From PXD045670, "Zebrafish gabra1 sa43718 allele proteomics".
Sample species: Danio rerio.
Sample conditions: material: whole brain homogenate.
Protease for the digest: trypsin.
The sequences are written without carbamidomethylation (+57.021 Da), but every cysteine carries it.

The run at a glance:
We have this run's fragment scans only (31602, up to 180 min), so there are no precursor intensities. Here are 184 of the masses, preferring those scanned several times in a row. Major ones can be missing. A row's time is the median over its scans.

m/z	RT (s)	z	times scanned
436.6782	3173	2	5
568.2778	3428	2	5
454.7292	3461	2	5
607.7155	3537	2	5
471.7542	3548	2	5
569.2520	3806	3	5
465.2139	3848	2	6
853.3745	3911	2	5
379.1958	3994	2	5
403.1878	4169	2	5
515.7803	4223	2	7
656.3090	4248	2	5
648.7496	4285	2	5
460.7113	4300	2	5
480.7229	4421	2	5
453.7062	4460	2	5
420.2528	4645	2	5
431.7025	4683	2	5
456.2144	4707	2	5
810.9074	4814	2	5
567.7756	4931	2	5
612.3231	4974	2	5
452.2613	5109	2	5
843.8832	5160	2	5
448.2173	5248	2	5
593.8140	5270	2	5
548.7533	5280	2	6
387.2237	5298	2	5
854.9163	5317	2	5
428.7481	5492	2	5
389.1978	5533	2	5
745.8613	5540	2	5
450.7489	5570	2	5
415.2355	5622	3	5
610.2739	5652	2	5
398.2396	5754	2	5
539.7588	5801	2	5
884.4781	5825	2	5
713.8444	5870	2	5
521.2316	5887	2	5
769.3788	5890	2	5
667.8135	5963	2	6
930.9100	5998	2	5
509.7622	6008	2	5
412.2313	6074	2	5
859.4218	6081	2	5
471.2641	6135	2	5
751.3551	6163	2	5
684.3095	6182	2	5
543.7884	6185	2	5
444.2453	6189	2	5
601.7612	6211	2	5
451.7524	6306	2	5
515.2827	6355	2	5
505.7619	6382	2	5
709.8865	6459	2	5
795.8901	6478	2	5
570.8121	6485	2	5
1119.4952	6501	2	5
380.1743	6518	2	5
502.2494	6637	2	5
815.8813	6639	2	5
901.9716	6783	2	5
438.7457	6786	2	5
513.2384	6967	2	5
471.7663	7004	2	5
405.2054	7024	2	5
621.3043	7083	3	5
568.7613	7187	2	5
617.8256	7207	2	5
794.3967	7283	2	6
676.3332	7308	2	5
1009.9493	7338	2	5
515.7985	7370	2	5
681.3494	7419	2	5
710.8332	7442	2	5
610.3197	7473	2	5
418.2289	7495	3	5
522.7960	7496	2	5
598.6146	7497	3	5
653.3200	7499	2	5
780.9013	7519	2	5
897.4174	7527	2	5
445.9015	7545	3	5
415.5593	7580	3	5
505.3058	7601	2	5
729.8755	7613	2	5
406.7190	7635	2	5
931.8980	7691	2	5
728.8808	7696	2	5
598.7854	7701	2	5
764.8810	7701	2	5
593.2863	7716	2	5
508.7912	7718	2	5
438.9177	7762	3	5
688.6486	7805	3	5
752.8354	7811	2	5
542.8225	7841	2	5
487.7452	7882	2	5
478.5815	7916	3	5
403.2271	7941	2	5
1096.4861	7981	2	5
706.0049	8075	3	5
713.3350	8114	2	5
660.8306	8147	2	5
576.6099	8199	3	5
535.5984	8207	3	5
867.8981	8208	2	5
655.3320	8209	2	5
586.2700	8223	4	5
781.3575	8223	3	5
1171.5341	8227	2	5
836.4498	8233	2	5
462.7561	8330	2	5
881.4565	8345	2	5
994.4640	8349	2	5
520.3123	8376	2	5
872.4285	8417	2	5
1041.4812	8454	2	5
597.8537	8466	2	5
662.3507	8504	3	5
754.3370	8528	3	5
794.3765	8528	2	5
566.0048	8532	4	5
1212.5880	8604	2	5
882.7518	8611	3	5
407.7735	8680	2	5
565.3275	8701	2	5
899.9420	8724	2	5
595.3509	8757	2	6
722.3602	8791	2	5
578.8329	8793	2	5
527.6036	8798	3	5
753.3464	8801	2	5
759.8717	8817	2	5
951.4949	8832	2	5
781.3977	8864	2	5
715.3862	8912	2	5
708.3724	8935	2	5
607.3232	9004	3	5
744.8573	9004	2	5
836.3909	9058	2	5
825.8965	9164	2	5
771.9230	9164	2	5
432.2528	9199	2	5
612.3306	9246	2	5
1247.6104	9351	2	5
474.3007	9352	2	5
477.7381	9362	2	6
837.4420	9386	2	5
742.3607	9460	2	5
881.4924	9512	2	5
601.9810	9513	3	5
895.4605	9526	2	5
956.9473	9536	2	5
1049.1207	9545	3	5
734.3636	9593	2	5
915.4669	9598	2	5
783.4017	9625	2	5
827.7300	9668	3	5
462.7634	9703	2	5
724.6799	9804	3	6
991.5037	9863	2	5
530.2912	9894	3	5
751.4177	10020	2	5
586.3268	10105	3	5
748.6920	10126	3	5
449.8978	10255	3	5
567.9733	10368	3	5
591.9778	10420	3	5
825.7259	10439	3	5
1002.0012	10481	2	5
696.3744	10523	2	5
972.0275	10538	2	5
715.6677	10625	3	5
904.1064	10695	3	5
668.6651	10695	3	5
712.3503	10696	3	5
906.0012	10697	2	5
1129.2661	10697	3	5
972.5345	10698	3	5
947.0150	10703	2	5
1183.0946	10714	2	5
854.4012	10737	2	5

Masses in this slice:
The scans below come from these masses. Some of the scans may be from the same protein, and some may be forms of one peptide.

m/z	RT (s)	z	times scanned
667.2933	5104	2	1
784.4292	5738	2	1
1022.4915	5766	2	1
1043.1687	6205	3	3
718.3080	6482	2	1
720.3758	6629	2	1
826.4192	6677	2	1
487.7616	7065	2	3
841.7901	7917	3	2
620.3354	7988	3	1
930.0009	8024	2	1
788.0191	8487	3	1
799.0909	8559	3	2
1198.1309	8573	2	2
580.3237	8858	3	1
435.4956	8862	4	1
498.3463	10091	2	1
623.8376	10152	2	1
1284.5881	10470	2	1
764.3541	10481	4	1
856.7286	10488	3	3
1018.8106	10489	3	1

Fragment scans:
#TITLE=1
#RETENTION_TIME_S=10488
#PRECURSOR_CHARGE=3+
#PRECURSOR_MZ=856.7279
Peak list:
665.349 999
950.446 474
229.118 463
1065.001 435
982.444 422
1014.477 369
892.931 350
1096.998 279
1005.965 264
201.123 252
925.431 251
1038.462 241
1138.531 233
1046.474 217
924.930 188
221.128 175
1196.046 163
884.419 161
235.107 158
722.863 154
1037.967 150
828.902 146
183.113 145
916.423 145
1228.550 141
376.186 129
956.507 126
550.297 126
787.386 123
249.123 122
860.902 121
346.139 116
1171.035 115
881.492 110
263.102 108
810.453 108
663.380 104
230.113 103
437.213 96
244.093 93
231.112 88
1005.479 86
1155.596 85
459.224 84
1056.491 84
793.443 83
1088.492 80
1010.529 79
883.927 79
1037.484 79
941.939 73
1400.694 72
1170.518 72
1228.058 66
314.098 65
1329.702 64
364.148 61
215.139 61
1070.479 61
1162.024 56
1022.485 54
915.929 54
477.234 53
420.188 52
Suggested sequence: LDFTQDQM[+15.9949]EDYREAFLLFDR - secure, 99%
Protein: Myosin, light chain 1, alkali; skeletal, fast (myl1, Q6P0G6)
Fragment ions: a2+ = 201.12; internal FT-CO = 221.13; b2+ = 229.12; internal TQ = 230.11; internal FT-H2O = 231.11; internal DF-CO = 235.11; internal QD = 244.09; internal FT = 249.12; internal DF = 263.10; internal DFT-H2O = 346.14; internal DFT = 364.15; b3+ = 376.19; y3-NH3+ = 420.19; y3+ = 437.21; b4-H2O+ = 459.22; b4+ = 477.23; y4+ = 550.30; y5+ = 663.38; y10++ = 665.35; y11++ = 722.86; y12++ = 787.39; y6+ = 810.45; y13-CH4SO++ = 828.90; y13++ = 860.90; y7+ = 881.49; y14-CH4SO++ = 892.93; y14-H2O++ = 915.93; y14-NH3++ = 916.42; y14++ = 924.93; y14++ iso1 = 925.43; y15-CH4SO++ = 950.45; y15++ = 982.44; y8+ = 1010.53; y16-CH4SO++ = 1014.48; y16-NH3++ = 1037.97; y16-NH3++ iso1 = 1038.46; y16++ = 1046.47; y17-CH4SO++ = 1065.00; y17-NH3++ = 1088.49; y17++ = 1097.00; y18-NH3++ = 1162.02; y10+ = 1329.70

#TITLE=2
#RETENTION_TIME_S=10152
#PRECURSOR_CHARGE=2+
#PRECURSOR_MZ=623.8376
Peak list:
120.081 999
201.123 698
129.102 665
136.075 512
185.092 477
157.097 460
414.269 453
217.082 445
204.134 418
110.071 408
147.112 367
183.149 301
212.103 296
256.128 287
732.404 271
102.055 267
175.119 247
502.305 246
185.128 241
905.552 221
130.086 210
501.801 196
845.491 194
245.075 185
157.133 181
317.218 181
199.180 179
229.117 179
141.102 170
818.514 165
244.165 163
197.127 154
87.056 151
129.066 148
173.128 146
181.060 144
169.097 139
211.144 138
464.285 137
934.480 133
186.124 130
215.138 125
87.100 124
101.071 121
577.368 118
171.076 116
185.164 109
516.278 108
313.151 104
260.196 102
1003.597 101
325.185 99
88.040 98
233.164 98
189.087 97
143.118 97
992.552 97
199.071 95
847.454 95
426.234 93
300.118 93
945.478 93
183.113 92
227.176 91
Suggested sequence: DEPSGALLFIGK - secure, 99%
Protein: Pigment epithelium-derived factor precursor (serpinf1, Q66I20)
Fragment ions: a1+ = 88.04; E immonium = 102.06; F immonium = 120.08; y1-H2O+ = 129.10; y1-NH3+ = 130.09; y1+ = 147.11; y2-H2O+ = 186.12; y2+ = 204.13; a2+ = 217.08; b2+ = 245.08; internal PSGA = 313.15; y3+ = 317.22; internal PSGAL = 426.23; y4+ = 464.29; y10++ = 501.80; y10++ iso1 = 502.31; y5+ = 577.37; y8+ = 818.51

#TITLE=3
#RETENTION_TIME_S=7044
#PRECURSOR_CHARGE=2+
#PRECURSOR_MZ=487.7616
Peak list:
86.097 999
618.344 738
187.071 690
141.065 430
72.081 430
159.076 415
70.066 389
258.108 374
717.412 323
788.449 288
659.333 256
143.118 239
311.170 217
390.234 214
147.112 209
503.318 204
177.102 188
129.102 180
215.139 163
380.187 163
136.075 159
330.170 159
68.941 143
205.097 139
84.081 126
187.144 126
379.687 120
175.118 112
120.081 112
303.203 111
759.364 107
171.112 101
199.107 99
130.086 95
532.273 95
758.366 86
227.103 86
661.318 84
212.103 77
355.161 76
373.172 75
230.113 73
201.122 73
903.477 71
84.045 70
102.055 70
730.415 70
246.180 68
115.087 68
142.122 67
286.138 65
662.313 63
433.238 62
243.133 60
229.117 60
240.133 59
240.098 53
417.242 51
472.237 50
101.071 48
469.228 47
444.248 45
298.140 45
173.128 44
Suggested sequence: ADAVDLSGVK - secure, 99%
Protein: Myosin, light chain 1, alkali; skeletal, fast (myl1, Q6P0G6)
Fragment ions: V immonium = 72.08; K-NH3 immonium = 84.08; L/I immonium = 86.10; y1-H2O+ = 129.10; y1-NH3+ = 130.09; internal AV-CO = 143.12; y1+ = 147.11; a2+ = 159.08; internal AV = 171.11; internal LS-CO = 173.13; b2+ = 187.07; internal LS = 201.12; internal DL = 229.12; a3+ = 230.11; b3-H2O+ = 240.10; y2+ = 246.18; b3+ = 258.11; internal DAV = 286.14; y3+ = 303.20; internal DLSG = 373.17; y4+ = 390.23; y5+ = 503.32; y6+ = 618.34; y7+ = 717.41; y8+ = 788.45; y9+ = 903.48
Likely also present: LTPEDIER, 2+, precursor 486.75. Ions: y1+ = 175.12; b2+ = 215.14; y3+ = 417.24; y4+ = 532.27; y5+ = 661.32; y6+ = 758.37

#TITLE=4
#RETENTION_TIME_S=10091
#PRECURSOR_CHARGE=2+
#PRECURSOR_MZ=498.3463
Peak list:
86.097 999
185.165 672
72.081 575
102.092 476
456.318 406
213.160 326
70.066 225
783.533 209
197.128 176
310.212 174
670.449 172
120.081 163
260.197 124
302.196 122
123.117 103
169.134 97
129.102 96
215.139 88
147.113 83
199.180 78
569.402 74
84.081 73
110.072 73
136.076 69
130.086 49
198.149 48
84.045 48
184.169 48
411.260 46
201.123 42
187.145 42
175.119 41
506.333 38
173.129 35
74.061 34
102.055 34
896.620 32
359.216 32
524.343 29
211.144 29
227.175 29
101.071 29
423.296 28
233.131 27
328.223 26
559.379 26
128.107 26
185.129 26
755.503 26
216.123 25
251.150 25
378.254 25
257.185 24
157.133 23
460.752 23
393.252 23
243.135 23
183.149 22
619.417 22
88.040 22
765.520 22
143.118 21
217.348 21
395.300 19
Suggested sequence: VLLTLPVIK - secure, 99%
Protein: Pigment epithelium-derived factor precursor (serpinf1, Q66I20)
Fragment ions: P immonium = 70.07; V immonium = 72.08; T immonium = 74.06; K-NH3 immonium = 84.08; L/I immonium = 86.10; y1-H2O+ = 129.10; y1-NH3+ = 130.09; y1+ = 147.11; internal PV-CO = 169.13; internal LP-CO = 183.15; a2+ = 185.17; internal LT-CO = 187.15; internal PV = 197.13; internal LL-CO = 199.18; internal LP = 211.14; b2+ = 213.16; internal LT = 215.14; internal LL = 227.18; y2+ = 260.20; internal LPV = 310.21; internal LLT = 328.22; internal TLPV = 411.26; internal LPVI = 423.30; y4+ = 456.32; y5+ = 569.40; b6-H2O+ = 619.42; y6+ = 670.45; y7-H2O+ = 765.52; y7+ = 783.53; y8+ = 896.62

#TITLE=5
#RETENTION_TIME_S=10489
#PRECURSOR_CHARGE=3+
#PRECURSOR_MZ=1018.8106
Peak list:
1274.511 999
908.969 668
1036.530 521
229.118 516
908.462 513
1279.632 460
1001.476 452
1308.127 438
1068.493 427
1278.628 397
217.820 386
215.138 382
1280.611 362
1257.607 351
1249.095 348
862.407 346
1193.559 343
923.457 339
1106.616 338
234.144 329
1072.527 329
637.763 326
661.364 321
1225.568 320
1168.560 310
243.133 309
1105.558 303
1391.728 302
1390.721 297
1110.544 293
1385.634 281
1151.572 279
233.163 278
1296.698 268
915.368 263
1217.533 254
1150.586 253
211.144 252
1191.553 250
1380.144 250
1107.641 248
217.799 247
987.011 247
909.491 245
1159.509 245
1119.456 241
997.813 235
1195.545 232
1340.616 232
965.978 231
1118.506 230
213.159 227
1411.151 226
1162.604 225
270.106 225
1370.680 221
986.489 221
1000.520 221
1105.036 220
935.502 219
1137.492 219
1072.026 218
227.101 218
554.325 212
Compared with scan 1, the neutral mass is about 486.25 Da heavier. Recurring here: scan 1's b2+. Moved by the same mass, divided by the ion's charge: that scan's y3+ to 923.46 (y8+ here), y4+ to 1036.53 (y9+ here), y6+ to 1296.70 (y11+ here), y10++ to 908.46 (y15++ here), y11++ to 965.98 (y16++ here).
Suggested sequence: LDFTQDQM[+15.9949]EDYREAFLLFDRVGDSK - probable, 90%
Protein: Myosin, light chain 1, alkali; skeletal, fast (myl1, Q6P0G6)
Fragment ions: b2+ = 229.12; y2+ = 234.14; y6+ = 661.36; y15++ = 908.46; y15++ iso1 = 908.97; y8+ = 923.46; y16++ = 965.98; y9+ = 1036.53; y20-CH4SO++ = 1193.56; y20++ = 1225.57; y21-H2O++ = 1280.61; y11+ = 1296.70; b23++ = 1411.15

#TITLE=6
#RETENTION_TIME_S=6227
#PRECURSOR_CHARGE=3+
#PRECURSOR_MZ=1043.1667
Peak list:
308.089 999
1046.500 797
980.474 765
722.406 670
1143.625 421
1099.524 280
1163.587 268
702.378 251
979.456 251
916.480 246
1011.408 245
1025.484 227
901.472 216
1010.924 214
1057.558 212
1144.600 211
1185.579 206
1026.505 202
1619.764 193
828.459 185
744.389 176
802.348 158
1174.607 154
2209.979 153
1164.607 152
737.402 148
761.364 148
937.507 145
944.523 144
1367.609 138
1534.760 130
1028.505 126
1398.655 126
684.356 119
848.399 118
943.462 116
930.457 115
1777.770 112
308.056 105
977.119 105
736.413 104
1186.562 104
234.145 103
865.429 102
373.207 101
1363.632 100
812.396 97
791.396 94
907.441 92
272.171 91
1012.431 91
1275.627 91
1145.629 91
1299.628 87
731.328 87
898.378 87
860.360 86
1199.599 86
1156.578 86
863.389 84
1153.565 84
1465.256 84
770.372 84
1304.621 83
Suggested sequence: AQTTEEAAKPEQNPVEETKPTSPATEESK - probable, 90%
Protein: Myristoylated alanine-rich C-kinase substrate (marcksa, G4XPM4)
Fragment ions: y2+ = 234.15; internal PVEETK = 684.36; b7+ = 731.33; y7+ = 761.36; b8+ = 802.35; y8+ = 848.40; y16++ = 865.43; b9+ = 930.46; y10-H2O+ = 1028.51; y10+ = 1046.50; y20++ = 1099.52; y11-H2O+ = 1156.58; y21++ = 1163.59; y11+ = 1174.61; y12+ = 1275.63; y25++ = 1363.63; b13+ = 1398.66

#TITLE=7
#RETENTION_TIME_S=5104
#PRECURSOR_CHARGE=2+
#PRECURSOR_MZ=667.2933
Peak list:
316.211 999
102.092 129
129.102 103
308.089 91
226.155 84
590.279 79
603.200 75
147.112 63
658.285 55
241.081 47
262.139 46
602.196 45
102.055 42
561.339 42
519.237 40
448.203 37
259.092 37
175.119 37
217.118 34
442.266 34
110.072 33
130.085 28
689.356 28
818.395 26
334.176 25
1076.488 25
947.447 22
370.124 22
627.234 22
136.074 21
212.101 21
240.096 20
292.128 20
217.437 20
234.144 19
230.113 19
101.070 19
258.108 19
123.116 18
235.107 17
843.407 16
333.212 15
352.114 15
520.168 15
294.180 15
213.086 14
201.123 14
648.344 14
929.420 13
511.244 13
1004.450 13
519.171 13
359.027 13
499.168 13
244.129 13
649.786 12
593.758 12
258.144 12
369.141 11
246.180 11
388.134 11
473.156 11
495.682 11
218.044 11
Suggested sequence: QEEEEVAAGEDK - secure, 99%
Protein: Heat shock protein HSP 90-alpha 1 (hsp90a.1, Q90474)
Fragment ions: a1+ = 101.07; E immonium = 102.06; y1-H2O+ = 129.10; y1-NH3+ = 130.09; y1+ = 147.11; a2+ = 230.11; b2-H2O+ = 240.10; b2-NH3+ = 241.08; y2-H2O+ = 244.13; b2+ = 258.11; y2+ = 262.14; b3-H2O+ = 369.14; b3-NH3+ = 370.12; internal EEE = 388.13; y4+ = 448.20; b4-NH3+ = 499.17; y5+ = 519.24; y6+ = 590.28; b5-H2O+ = 627.23; prec-H2O++ = 658.29; y7+ = 689.36; y8+ = 818.40; y9-H2O+ = 929.42; y9+ = 947.45; y10+ = 1076.49

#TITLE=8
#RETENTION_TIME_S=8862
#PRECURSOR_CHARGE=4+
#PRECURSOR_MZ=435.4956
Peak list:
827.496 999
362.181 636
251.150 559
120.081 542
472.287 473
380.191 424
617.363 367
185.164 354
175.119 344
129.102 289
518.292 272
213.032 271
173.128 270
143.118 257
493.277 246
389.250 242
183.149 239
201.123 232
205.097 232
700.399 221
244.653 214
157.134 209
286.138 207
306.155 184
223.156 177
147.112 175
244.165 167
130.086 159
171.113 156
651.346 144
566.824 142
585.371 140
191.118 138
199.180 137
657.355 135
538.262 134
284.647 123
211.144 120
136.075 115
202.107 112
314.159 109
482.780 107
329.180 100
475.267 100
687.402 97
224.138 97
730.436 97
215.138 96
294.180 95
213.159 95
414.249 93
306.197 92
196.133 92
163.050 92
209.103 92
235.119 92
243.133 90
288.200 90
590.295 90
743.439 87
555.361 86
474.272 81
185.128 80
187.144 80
Suggested sequence: HLEINPAHPIVETLR - secure, 99%
Protein: Heat shock protein HSP 90-alpha 1 (hsp90a.1, Q90474)
Fragment ions: y1+ = 175.12; a2+ = 223.16; b2+ = 251.15; y2+ = 288.20; internal PAH = 306.16; b3-H2O+ = 362.18; b3+ = 380.19; y3+ = 389.25; y7++ = 414.25; y8-NH3++ = 474.27; b4-H2O+ = 475.27; y8++ = 482.78; b4+ = 493.28; y4+ = 518.29; y10++ = 566.82; b5-NH3+ = 590.30; y5+ = 617.36; y6+ = 730.44; y7+ = 827.50

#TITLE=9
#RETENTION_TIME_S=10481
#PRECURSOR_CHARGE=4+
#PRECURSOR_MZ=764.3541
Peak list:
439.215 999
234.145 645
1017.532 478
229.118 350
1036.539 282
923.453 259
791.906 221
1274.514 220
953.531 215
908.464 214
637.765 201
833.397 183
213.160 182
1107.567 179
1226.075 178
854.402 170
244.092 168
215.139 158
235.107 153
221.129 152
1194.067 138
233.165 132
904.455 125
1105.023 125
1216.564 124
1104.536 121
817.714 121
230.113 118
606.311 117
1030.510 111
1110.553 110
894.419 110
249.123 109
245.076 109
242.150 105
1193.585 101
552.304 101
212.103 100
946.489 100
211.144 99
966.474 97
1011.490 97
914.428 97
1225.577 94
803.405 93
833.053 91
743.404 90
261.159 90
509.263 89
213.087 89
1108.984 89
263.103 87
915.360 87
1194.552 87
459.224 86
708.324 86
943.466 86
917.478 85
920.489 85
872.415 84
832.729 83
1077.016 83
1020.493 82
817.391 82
The same neutral mass as scan 5, at another charge and at about the same time. Recurring here: that scan's b2+, y2+, y8+, y9+, y15++ and y20++.
Suggested sequence: LDFTQDQM[+15.9949]EDYREAFLLFDRVGDSK - probable, 90%
Protein: Myosin, light chain 1, alkali; skeletal, fast (myl1, Q6P0G6)
Fragment ions: y6+++ = 221.13; b2+ = 229.12; y2+ = 234.15; b4-H2O+ = 459.22; y20+++ = 817.39; y15++ = 908.46; y8+ = 923.45; y17++ = 1030.51; y9+ = 1036.54; y20-H2O++ = 1216.56; y20++ = 1225.58; y20++ iso1 = 1226.08

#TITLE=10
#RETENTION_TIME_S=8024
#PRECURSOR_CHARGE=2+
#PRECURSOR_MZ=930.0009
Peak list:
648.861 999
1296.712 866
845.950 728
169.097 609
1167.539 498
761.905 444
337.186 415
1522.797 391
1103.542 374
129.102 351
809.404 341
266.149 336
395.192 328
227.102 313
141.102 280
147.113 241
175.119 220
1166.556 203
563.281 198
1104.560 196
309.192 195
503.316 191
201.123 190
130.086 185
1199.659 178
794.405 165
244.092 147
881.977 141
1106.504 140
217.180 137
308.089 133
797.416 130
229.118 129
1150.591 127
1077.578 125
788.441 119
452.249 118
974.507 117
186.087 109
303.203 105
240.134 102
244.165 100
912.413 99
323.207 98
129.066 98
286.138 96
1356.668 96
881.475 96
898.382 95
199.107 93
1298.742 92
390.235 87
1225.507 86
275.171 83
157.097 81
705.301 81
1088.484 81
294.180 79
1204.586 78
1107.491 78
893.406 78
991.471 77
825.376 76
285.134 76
Compared with scan 3, this peptide measures about 884.48 Da heavier. The peaks in common include that scan's y1+, y3+, y4+, y5+ and y8+.
Suggested sequence: PAPAPEPPKADAVDLSGVK - secure, 99%
Protein: Myosin, light chain 1, alkali; skeletal, fast (myl1, Q6P0G6)
Fragment ions: y1-H2O+ = 129.10; y1-NH3+ = 130.09; a2+ = 141.10; y1+ = 147.11; internal GV = 157.10; b2+ = 169.10; internal PE-CO = 199.11; internal LS = 201.12; internal PE = 227.10; internal DL = 229.12; internal APA = 240.13; b3+ = 266.15; internal DAV = 286.14; y3+ = 303.20; a4+ = 309.19; internal PPK = 323.21; b4+ = 337.19; y4+ = 390.24; internal PAPE = 395.19; internal EPPK = 452.25; y5+ = 503.32; b6+ = 563.28; y13++ = 648.86; y15++ = 761.91; y8+ = 788.44; y16++ = 797.42; y17++ = 845.95; y18++ = 881.48; y18++ iso1 = 881.98; y10+ = 974.51; y12+ = 1199.66; y13+ = 1296.71; b14+ = 1356.67; y15+ = 1522.80

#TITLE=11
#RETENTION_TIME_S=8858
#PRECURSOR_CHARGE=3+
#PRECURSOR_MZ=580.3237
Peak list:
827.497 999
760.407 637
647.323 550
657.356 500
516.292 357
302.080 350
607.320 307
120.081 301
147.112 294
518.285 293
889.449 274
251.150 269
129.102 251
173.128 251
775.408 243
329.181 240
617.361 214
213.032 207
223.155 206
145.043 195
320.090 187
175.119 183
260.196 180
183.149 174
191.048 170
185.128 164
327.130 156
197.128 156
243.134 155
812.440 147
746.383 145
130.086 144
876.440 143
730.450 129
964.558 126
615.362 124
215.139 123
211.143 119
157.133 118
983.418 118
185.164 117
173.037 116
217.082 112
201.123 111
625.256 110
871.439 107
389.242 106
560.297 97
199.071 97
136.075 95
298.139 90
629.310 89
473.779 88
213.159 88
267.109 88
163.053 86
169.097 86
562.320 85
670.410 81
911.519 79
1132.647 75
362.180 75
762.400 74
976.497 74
The same neutral mass as scan 8, in a different charge state and at about the same time. The peaks in common include scan 8's b2+, y1+, y5+, y6+ and y7+.
Suggested sequence: HLEINPAHPIVETLR - secure, 99%
Protein: Heat shock protein HSP 90-alpha 1 (hsp90a.1, Q90474)
Fragment ions: y1+ = 175.12; a2+ = 223.16; b2+ = 251.15; b3-H2O+ = 362.18; y8-H2O++ = 473.78; internal PAHPI = 516.29; b5+ = 607.32; internal PAHPIV = 615.36; y5+ = 617.36; y6+ = 730.45; b7+ = 775.41; y7+ = 827.50; y8+ = 964.56; y10+ = 1132.65

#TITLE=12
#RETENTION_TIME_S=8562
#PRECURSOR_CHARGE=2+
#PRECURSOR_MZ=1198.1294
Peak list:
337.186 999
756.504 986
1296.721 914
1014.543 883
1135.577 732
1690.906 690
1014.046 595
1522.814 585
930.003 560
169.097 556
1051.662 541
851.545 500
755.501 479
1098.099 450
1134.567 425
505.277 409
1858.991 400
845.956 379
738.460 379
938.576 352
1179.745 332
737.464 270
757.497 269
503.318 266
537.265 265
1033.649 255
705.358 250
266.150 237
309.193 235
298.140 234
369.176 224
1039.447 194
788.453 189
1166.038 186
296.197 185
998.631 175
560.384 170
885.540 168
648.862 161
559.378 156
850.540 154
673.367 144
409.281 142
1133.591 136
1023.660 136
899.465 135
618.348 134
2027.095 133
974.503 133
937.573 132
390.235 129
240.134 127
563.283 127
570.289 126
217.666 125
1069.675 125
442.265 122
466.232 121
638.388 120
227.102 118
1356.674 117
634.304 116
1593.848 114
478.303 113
Compared with scan 10, this peptide measures about 536.26 Da heavier. Shared peaks include that scan's y4+, y5+, y8+, y13+, y13++, y15+ and y17++. Moved by the same mass: scan 10's b2+ to 705.36 (b8+ here).
Suggested sequence: AEPAPAPAPAPEPPKADAVDLSGVK - secure, 99%
Protein: Myosin, light chain 1, alkali; skeletal, fast (myl1, Q6P0G6)
Fragment ions: internal APA = 240.13; internal PAP = 266.15; b3+ = 298.14; internal PAPA = 337.19; b4+ = 369.18; y4+ = 390.24; b5+ = 466.23; y5+ = 503.32; internal PAPAPA = 505.28; b6+ = 537.27; internal PAPAPE = 563.28; y6+ = 618.35; y13++ = 648.86; b8+ = 705.36; y8+ = 788.45; y17++ = 845.96; y19++ = 930.00; y21++ = 1014.05; y21++ iso1 = 1014.54; y23++ = 1098.10; y13+ = 1296.72; y15+ = 1522.81; y16+ = 1593.85; y17+ = 1690.91; y19+ = 1858.99; y21+ = 2027.10

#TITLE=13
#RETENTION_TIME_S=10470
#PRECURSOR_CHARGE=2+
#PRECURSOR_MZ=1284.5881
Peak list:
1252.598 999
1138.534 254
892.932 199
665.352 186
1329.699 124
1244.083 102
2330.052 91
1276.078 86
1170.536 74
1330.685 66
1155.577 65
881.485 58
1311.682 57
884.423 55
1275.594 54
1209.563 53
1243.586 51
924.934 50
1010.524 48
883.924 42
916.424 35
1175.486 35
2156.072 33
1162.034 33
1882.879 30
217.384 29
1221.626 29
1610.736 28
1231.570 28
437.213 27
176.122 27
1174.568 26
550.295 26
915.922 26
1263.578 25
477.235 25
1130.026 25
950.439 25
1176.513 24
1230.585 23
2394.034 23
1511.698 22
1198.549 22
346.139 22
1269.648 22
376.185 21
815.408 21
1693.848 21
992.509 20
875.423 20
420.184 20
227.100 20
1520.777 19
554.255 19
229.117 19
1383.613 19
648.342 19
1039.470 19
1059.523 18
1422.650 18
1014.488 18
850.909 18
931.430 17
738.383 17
Same neutral mass as scan 1, in a different charge state and at about the same time. Shared peaks include that scan's b4+, y3+, y4+, y7+, y8+, y10+, y10++ and y14++.
Suggested sequence: LDFTQDQM[+15.9949]EDYREAFLLFDR - secure, 99%
Protein: Myosin, light chain 1, alkali; skeletal, fast (myl1, Q6P0G6)
Fragment ions: b2+ = 229.12; b3+ = 376.19; y3-NH3+ = 420.18; y3+ = 437.21; b4+ = 477.24; y4+ = 550.30; y10++ = 665.35; y7+ = 881.49; y14-CH4SO++ = 892.93; y14-H2O++ = 915.92; y14-NH3++ = 916.42; y14++ = 924.93; y8-H2O+ = 992.51; y8+ = 1010.52; y18-CH4SO++ = 1138.53; y18-NH3++ = 1162.03; y18++ = 1170.54; b10-CH4SO+ = 1175.49; prec-H2O++ = 1275.59; prec-NH3++ = 1276.08; y10-H2O+ = 1311.68; y10+ = 1329.70; b19-CH4SO+ = 2330.05; b19+ = 2394.03

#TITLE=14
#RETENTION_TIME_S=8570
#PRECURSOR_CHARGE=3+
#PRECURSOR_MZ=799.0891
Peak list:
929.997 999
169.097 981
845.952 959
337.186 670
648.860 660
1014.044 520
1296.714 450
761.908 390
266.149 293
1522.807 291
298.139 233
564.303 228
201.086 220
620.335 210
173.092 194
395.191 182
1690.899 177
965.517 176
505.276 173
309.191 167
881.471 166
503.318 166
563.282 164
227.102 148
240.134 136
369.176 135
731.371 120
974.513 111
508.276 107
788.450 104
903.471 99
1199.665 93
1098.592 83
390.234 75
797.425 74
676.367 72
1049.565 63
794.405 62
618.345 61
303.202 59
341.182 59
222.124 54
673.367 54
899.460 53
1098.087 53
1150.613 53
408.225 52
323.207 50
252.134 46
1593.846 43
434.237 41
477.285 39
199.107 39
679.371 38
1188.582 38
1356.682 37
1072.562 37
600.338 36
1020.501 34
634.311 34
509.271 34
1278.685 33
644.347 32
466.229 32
The same neutral mass as scan 12, at another charge and at about the same time. Recurring here: scan 12's y13++, y15+, y16+, y17+, y17++, y19++, y21++ and y23++.
Suggested sequence: AEPAPAPAPAPEPPKADAVDLSGVK - secure, 99%
Protein: Myosin, light chain 1, alkali; skeletal, fast (myl1, Q6P0G6)
Fragment ions: internal PA = 169.10; a2+ = 173.09; internal EP-CO = 199.11; b2+ = 201.09; internal EP = 227.10; internal APA = 240.13; internal PAP = 266.15; b3+ = 298.14; y3+ = 303.20; internal PPK = 323.21; internal PAPA = 337.19; a4+ = 341.18; b4+ = 369.18; y4+ = 390.23; internal EPAP = 395.19; internal PAPAP = 434.24; b5+ = 466.23; y5+ = 503.32; internal PAPAPA = 505.28; internal PPKAD = 509.27; internal PAPAPE = 563.28; y12++ = 600.34; y6+ = 618.35; internal PEPPKA = 620.34; y13++ = 648.86; y15++ = 761.91; y8+ = 788.45; y16++ = 797.43; y17++ = 845.95; y18++ = 881.47; y9+ = 903.47; y19++ = 930.00; y20++ = 965.52; y10+ = 974.51; y21++ = 1014.04; y22++ = 1049.57; y23++ = 1098.09; y23++ iso1 = 1098.59; y12+ = 1199.67; y13+ = 1296.71; y15+ = 1522.81; y16+ = 1593.85; y17+ = 1690.90

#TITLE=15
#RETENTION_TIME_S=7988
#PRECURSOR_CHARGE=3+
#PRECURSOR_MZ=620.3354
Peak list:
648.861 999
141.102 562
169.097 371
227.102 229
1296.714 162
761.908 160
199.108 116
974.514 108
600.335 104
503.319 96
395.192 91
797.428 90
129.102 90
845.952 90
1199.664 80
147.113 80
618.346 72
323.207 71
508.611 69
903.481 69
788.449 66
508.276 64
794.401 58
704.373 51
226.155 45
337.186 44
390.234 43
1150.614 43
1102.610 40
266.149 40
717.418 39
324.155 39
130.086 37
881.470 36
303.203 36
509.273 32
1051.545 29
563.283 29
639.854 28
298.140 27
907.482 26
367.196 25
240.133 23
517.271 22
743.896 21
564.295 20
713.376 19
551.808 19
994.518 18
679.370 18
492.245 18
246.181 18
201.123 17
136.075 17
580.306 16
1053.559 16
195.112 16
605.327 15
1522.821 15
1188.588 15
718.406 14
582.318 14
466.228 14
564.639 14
The same neutral mass as scan 10, in a different charge state. Recurring here: scan 10's y12+, y13+, y13++, y15+, y15++, y16++, y17++ and y18++.
Suggested sequence: PAPAPEPPKADAVDLSGVK - secure, 99%
Protein: Myosin, light chain 1, alkali; skeletal, fast (myl1, Q6P0G6)
Fragment ions: y1-H2O+ = 129.10; y1-NH3+ = 130.09; a2+ = 141.10; y1+ = 147.11; b2+ = 169.10; internal PP = 195.11; internal PE-CO = 199.11; internal LS = 201.12; internal PK = 226.16; internal PE = 227.10; internal APA = 240.13; y2+ = 246.18; b3+ = 266.15; internal APE = 298.14; y3+ = 303.20; internal PPK = 323.21; internal PEP = 324.16; b4+ = 337.19; y4+ = 390.23; internal PAPE = 395.19; internal PAPEP = 492.25; y5+ = 503.32; internal PPKAD = 509.27; y11++ = 551.81; b6+ = 563.28; internal PPKADA = 580.31; y12++ = 600.34; y6+ = 618.35; y13-H2O++ = 639.85; y13++ = 648.86; y14-H2O++ = 704.37; y14++ = 713.38; y7+ = 717.42; y15++ = 761.91; y8+ = 788.45; y16++ = 797.43; y17++ = 845.95; y18++ = 881.47; y9+ = 903.48; y10+ = 974.51; y11+ = 1102.61; y12+ = 1199.66; y13+ = 1296.71; y15+ = 1522.82

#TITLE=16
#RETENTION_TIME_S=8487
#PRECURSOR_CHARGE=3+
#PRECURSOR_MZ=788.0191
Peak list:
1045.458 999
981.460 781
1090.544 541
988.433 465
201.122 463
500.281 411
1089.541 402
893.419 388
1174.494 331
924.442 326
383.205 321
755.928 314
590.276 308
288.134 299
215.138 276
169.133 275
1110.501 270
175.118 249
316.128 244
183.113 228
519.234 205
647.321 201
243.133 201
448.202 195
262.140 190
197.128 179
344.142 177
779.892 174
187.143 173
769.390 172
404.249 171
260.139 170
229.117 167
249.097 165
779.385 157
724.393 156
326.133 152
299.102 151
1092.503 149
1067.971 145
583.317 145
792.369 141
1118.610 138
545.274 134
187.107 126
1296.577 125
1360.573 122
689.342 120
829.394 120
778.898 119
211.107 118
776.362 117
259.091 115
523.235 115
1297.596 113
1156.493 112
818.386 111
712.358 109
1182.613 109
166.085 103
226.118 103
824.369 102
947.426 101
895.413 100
Compared with scan 7, the neutral mass is about 1028.46 Da heavier. Recurring here: that scan's y2+, y4+, y5+, y6+, y7+, y8+ and y9+.
Suggested sequence: EVDLEEGEKQEEEEVAAGEDK - secure, 99%
Protein: Heat shock protein HSP 90-alpha 1 (hsp90a.1, Q90474)
Fragment ions: a2+ = 201.12; b2-H2O+ = 211.11; b2+ = 229.12; y2+ = 262.14; b3-H2O+ = 326.13; b3+ = 344.14; y4+ = 448.20; y5+ = 519.23; y6+ = 590.28; y7+ = 689.34; y8+ = 818.39; y15++ = 824.37; y9+ = 947.43

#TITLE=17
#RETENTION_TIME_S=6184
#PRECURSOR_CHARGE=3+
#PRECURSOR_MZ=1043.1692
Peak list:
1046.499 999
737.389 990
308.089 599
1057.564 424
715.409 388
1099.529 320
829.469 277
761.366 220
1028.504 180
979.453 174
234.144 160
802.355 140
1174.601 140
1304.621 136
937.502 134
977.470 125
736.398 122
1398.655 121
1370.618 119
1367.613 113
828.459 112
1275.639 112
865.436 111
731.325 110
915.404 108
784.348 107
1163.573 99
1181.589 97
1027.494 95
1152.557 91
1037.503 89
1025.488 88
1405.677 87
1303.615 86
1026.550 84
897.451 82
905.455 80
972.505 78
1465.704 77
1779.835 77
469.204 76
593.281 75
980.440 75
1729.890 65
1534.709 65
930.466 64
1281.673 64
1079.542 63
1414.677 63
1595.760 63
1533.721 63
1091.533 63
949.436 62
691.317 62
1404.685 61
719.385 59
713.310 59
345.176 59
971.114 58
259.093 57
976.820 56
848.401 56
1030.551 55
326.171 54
The same precursor as scan 6. Recurring here: scan 6's y7+, y8+, y10+, y11+, y12+, y16++, y20++ and y21++.
Suggested sequence: AQTTEEAAKPEQNPVEETKPTSPATEESK - secure, 99%
Protein: Myristoylated alanine-rich C-kinase substrate (marcksa, G4XPM4)
Fragment ions: y2+ = 234.14; internal EE = 259.09; internal PVE = 326.17; y3-H2O+ = 345.18; internal PEQN = 469.20; y5+ = 593.28; b13-NH3++ = 691.32; b7-H2O+ = 713.31; b7+ = 731.33; y7+ = 761.37; b8-H2O+ = 784.35; b8+ = 802.36; y8+ = 848.40; y16++ = 865.44; b9+ = 930.47; y9+ = 949.44; b18++ = 977.47; b10+ = 1027.49; y10-H2O+ = 1028.50; prec-NH3+++ = 1037.50; y10+ = 1046.50; y20++ = 1099.53; y21++ = 1163.57; y11+ = 1174.60; y12+ = 1275.64; b13+ = 1398.66; y13+ = 1404.69; y26-NH3++ = 1405.68; y14+ = 1533.72

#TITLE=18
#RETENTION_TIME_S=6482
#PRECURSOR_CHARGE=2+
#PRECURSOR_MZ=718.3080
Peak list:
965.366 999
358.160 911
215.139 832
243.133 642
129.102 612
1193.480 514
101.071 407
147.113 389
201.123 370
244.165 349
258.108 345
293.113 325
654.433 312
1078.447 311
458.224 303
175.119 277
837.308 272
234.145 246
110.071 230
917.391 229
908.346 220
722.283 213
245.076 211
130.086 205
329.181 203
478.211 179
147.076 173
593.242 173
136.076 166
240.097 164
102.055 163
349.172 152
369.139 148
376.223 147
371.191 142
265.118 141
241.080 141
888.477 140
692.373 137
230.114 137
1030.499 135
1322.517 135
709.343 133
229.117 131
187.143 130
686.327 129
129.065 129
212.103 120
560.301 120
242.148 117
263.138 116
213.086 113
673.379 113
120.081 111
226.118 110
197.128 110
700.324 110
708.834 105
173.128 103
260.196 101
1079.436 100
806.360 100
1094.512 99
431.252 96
Suggested sequence: IEDLGADEDEDSK - secure, 99%
Protein: Heat shock protein HSP 90-alpha 1 (hsp90a.1, Q90474)
Fragment ions: internal GA-CO = 101.07; E immonium = 102.06; internal GA = 129.07; y1-H2O+ = 129.10; y1-NH3+ = 130.09; y1+ = 147.11; internal DL-CO = 201.12; a2+ = 215.14; internal DL = 229.12; y2+ = 234.15; internal LGA = 242.15; b2+ = 243.13; internal ED = 245.08; y3+ = 349.17; b3+ = 358.16; y4+ = 478.21; y5+ = 593.24; y6+ = 722.28; y7+ = 837.31; y8+ = 908.35; y9+ = 965.37; y10+ = 1078.45; y11+ = 1193.48; y12+ = 1322.52

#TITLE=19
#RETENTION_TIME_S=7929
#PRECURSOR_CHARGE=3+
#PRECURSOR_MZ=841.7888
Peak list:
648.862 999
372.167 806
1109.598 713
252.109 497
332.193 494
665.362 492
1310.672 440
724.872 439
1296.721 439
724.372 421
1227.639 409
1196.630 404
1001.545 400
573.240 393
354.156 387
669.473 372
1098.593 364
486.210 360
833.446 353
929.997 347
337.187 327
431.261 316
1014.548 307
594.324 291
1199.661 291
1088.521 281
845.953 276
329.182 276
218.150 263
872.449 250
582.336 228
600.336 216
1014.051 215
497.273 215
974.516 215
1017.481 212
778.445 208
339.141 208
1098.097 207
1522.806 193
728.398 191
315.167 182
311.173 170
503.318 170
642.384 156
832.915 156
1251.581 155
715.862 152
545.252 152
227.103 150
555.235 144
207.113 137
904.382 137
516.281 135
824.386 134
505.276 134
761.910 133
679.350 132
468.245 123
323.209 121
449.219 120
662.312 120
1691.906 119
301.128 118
Against scan 14, the neutral mass is about 128.10 Da heavier. The peaks in common include that scan's y13+, y13++, y15+, y15++, y17++, y19++, y21++ and y23++. Moved by the same mass: that scan's b2+ to 329.18 (b3+ here), b4+ to 497.27 (b5+ here), b5+ to 594.32 (b6+ here).
Suggested sequence: KAEPAPAPAPAPEPPKADAVDLSGVK - probable, 90%
Protein: Myosin, light chain 1, alkali; skeletal, fast (myl1, Q6P0G6)
Fragment ions: b3-H2O+ = 311.17; internal KAD = 315.17; internal PPK = 323.21; b3+ = 329.18; internal PAPA = 337.19; b5+ = 497.27; y5+ = 503.32; internal PAPAPA = 505.28; b6+ = 594.32; y12++ = 600.34; y13++ = 648.86; b7+ = 665.36; y15++ = 761.91; b9+ = 833.45; y17++ = 845.95; y19++ = 930.00; y10+ = 974.52; b11+ = 1001.55; y21++ = 1014.05; y21++ iso1 = 1014.55; y23++ = 1098.10; b12+ = 1098.59; y12+ = 1199.66; b13+ = 1227.64; y13+ = 1296.72; y15+ = 1522.81

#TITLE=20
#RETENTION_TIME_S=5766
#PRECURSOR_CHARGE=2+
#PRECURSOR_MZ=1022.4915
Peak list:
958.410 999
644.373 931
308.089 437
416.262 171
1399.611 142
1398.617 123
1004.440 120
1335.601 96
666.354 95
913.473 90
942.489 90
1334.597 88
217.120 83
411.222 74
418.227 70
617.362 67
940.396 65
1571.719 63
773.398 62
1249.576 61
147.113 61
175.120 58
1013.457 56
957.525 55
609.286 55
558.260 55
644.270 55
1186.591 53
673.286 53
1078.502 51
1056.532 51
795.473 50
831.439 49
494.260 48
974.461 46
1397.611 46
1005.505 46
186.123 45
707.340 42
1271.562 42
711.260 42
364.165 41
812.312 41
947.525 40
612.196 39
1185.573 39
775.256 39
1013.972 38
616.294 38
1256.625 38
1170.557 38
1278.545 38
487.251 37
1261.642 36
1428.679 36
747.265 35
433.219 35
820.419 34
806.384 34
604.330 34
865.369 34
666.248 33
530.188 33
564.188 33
Suggested sequence: TAGKEETAAENPGEAAVSPSK - probable, 90%
Protein: Myristoylated alanine-rich C-kinase substrate (marcksa, G4XPM4)
Fragment ions: y1+ = 147.11; y2-NH3+ = 217.12; y4+ = 418.23; b5+ = 487.25; b6+ = 616.29; y10+ = 942.49; prec-NH3++ = 1013.97; y11+ = 1056.53; y12+ = 1185.57; y13+ = 1256.63

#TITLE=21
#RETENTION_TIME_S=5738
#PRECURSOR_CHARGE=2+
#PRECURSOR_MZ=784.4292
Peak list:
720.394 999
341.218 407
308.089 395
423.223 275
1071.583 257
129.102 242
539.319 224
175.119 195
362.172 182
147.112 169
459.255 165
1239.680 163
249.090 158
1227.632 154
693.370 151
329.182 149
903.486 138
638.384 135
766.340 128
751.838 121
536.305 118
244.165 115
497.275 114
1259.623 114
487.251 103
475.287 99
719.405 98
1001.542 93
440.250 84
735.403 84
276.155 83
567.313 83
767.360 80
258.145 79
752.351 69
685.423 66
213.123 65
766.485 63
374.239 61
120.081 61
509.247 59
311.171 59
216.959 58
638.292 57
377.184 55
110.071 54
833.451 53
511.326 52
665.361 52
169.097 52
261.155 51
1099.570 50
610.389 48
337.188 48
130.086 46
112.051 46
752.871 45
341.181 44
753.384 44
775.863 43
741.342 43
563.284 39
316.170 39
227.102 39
Compared with scan 19, the neutral mass is about 955.50 Da lighter. Shared peaks include scan 19's b3+, b5+, b7+, b9+, b11+ and b13+. Moved by the same mass: that scan's y12+ to 244.17 (y2+ here), y13+ to 341.22 (y3+ here), y15+ to 567.31 (y5+ here).
Suggested sequence: KAEPAPAPAPAPEPPK - secure, 99%
Protein: Myosin, light chain 1, alkali; skeletal, fast (myl1, Q6P0G6)
Fragment ions: y1-H2O+ = 129.10; y1-NH3+ = 130.09; y1+ = 147.11; internal PA = 169.10; internal EP = 227.10; y2+ = 244.17; b3-H2O+ = 311.17; b3+ = 329.18; internal PAPA = 337.19; y3+ = 341.22; b5+ = 497.28; internal PAPAPE = 563.28; y5+ = 567.31; b7+ = 665.36; y7+ = 735.40; b9+ = 833.45; y9+ = 903.49; b11+ = 1001.54; y11+ = 1071.58; b13+ = 1227.63; y13+ = 1239.68

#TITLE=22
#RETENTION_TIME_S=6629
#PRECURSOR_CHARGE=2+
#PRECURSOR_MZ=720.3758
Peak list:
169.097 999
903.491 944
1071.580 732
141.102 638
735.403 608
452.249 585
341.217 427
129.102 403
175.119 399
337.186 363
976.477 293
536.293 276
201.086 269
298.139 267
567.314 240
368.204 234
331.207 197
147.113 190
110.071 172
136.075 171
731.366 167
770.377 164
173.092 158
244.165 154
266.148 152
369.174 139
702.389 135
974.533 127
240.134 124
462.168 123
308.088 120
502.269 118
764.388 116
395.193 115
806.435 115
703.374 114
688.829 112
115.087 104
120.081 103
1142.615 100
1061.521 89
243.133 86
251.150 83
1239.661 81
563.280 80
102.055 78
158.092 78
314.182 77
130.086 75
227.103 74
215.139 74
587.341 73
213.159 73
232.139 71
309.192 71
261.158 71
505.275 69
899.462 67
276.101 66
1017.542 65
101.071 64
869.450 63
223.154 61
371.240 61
Against scan 21, the neutral mass is about 128.11 Da lighter. The peaks in common include that scan's y1+, y2+, y3+, y5+, y7+, y9+, y11+ and y13+. Shifted by that mass: that scan's b5+ to 369.17 (b4+ here).
Suggested sequence: AEPAPAPAPAPEPPK - probable, 90%
Protein: Myosin, light chain 1, alkali; skeletal, fast (myl1, Q6P0G6)
Fragment ions: E immonium = 102.06; y1-H2O+ = 129.10; y1-NH3+ = 130.09; internal PA-CO = 141.10; y1+ = 147.11; internal PA = 169.10; a2+ = 173.09; b2+ = 201.09; internal EP = 227.10; internal APA = 240.13; y2+ = 244.17; internal PAP = 266.15; b3+ = 298.14; internal PAPA = 337.19; y3+ = 341.22; y7++ = 368.20; b4+ = 369.17; internal EPAP = 395.19; y9++ = 452.25; internal PAPAPA = 505.28; y11++ = 536.29; internal PAPAPE = 563.28; y5+ = 567.31; y7+ = 735.40; y8+ = 806.44; y9+ = 903.49; y10+ = 974.53; y11+ = 1071.58; y12+ = 1142.62; y13+ = 1239.66

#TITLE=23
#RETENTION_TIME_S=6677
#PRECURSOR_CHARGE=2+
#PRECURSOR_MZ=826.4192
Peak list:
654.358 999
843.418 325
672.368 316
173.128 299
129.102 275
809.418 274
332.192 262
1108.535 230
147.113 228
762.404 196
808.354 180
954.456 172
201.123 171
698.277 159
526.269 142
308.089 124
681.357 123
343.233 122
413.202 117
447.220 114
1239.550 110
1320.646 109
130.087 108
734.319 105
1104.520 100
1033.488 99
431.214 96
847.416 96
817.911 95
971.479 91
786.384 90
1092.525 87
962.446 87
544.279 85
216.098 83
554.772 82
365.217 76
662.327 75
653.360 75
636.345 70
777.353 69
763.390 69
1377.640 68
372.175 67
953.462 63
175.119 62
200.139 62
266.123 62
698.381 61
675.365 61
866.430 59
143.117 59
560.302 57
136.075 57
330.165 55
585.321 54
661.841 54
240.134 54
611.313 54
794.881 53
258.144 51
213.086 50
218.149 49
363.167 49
Suggested sequence: SIETLHQGPEIDGQK - secure, 99%
Protein: Calymmin isoform X1 (cmn, A0AC58GUP6)
Fragment ions: y1-H2O+ = 129.10; y1-NH3+ = 130.09; y1+ = 147.11; a2+ = 173.13; b2+ = 201.12; y2-NH3+ = 258.14; internal HQ = 266.12; b3+ = 330.17; y3+ = 332.19; b4-H2O+ = 413.20; b4+ = 431.21; y4+ = 447.22; y10++ = 554.77; y5+ = 560.30; y11++ = 611.31; a6+ = 653.36; y12++ = 661.84; b6+ = 681.36; b7+ = 809.42; prec-NH3++ = 817.91; y8+ = 843.42; b8+ = 866.43; y9-H2O+ = 953.46; y9-NH3+ = 954.46; y9+ = 971.48; b10+ = 1092.53; y10+ = 1108.54; b12+ = 1320.65

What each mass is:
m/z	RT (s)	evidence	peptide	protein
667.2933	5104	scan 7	QEEEEVAAGEDK	hsp90a.1
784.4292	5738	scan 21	KAEPAPAPAPAPEPPK	myl1
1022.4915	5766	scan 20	TAGKEETAAENPGEAAVSPSK	marcksa
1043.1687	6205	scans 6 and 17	AQTTEEAAKPEQNPVEETKPTSPATEESK	marcksa
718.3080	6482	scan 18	IEDLGADEDEDSK	hsp90a.1
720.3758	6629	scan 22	AEPAPAPAPAPEPPK	myl1
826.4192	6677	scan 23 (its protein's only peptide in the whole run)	SIETLHQGPEIDGQK	cmn (rests on one peptide)
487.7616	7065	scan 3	ADAVDLSGVK	myl1
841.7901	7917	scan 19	KAEPAPAPAPAPEPPKADAVDLSGVK	myl1
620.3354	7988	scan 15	PAPAPEPPKADAVDLSGVK	myl1
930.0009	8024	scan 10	PAPAPEPPKADAVDLSGVK	myl1
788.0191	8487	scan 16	EVDLEEGEKQEEEEVAAGEDK	hsp90a.1
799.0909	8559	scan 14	AEPAPAPAPAPEPPKADAVDLSGVK	myl1
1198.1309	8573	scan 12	AEPAPAPAPAPEPPKADAVDLSGVK	myl1
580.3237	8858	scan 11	HLEINPAHPIVETLR	hsp90a.1
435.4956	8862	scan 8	HLEINPAHPIVETLR	hsp90a.1
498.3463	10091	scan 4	VLLTLPVIK	serpinf1
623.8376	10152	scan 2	DEPSGALLFIGK	serpinf1
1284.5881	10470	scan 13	LDFTQDQM[+15.9949]EDYREAFLLFDR	myl1
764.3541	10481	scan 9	LDFTQDQM[+15.9949]EDYREAFLLFDRVGDSK	myl1
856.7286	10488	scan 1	LDFTQDQM[+15.9949]EDYREAFLLFDR	myl1
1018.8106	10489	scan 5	LDFTQDQM[+15.9949]EDYREAFLLFDRVGDSK	myl1

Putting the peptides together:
- Scans 1, 3, 5, 9, 10, 12, 13, 14, 15, 19, 21 and 22: 8 peptides of Myosin, light chain 1, alkali; skeletal, fast (myl1, Q6P0G6). These scans cover residues 15-65 of its 190 residues.
- Scans 2 and 4: 2 peptides of Pigment epithelium-derived factor precursor (serpinf1, Q66I20). These scans cover residues 299-307 and 388-399 of its 406 residues.
- Scans 6, 17 and 20: 2 peptides of Myristoylated alanine-rich C-kinase substrate (marcksa, G4XPM4). These scans cover residues 8-28 and 166-194 of its 236 residues.
- Scans 7, 8, 11, 16 and 18: 4 peptides of Heat shock protein HSP 90-alpha 1 (hsp90a.1, Q90474). These scans cover residues 226-246, 251-263 and 626-640 of its 725 residues.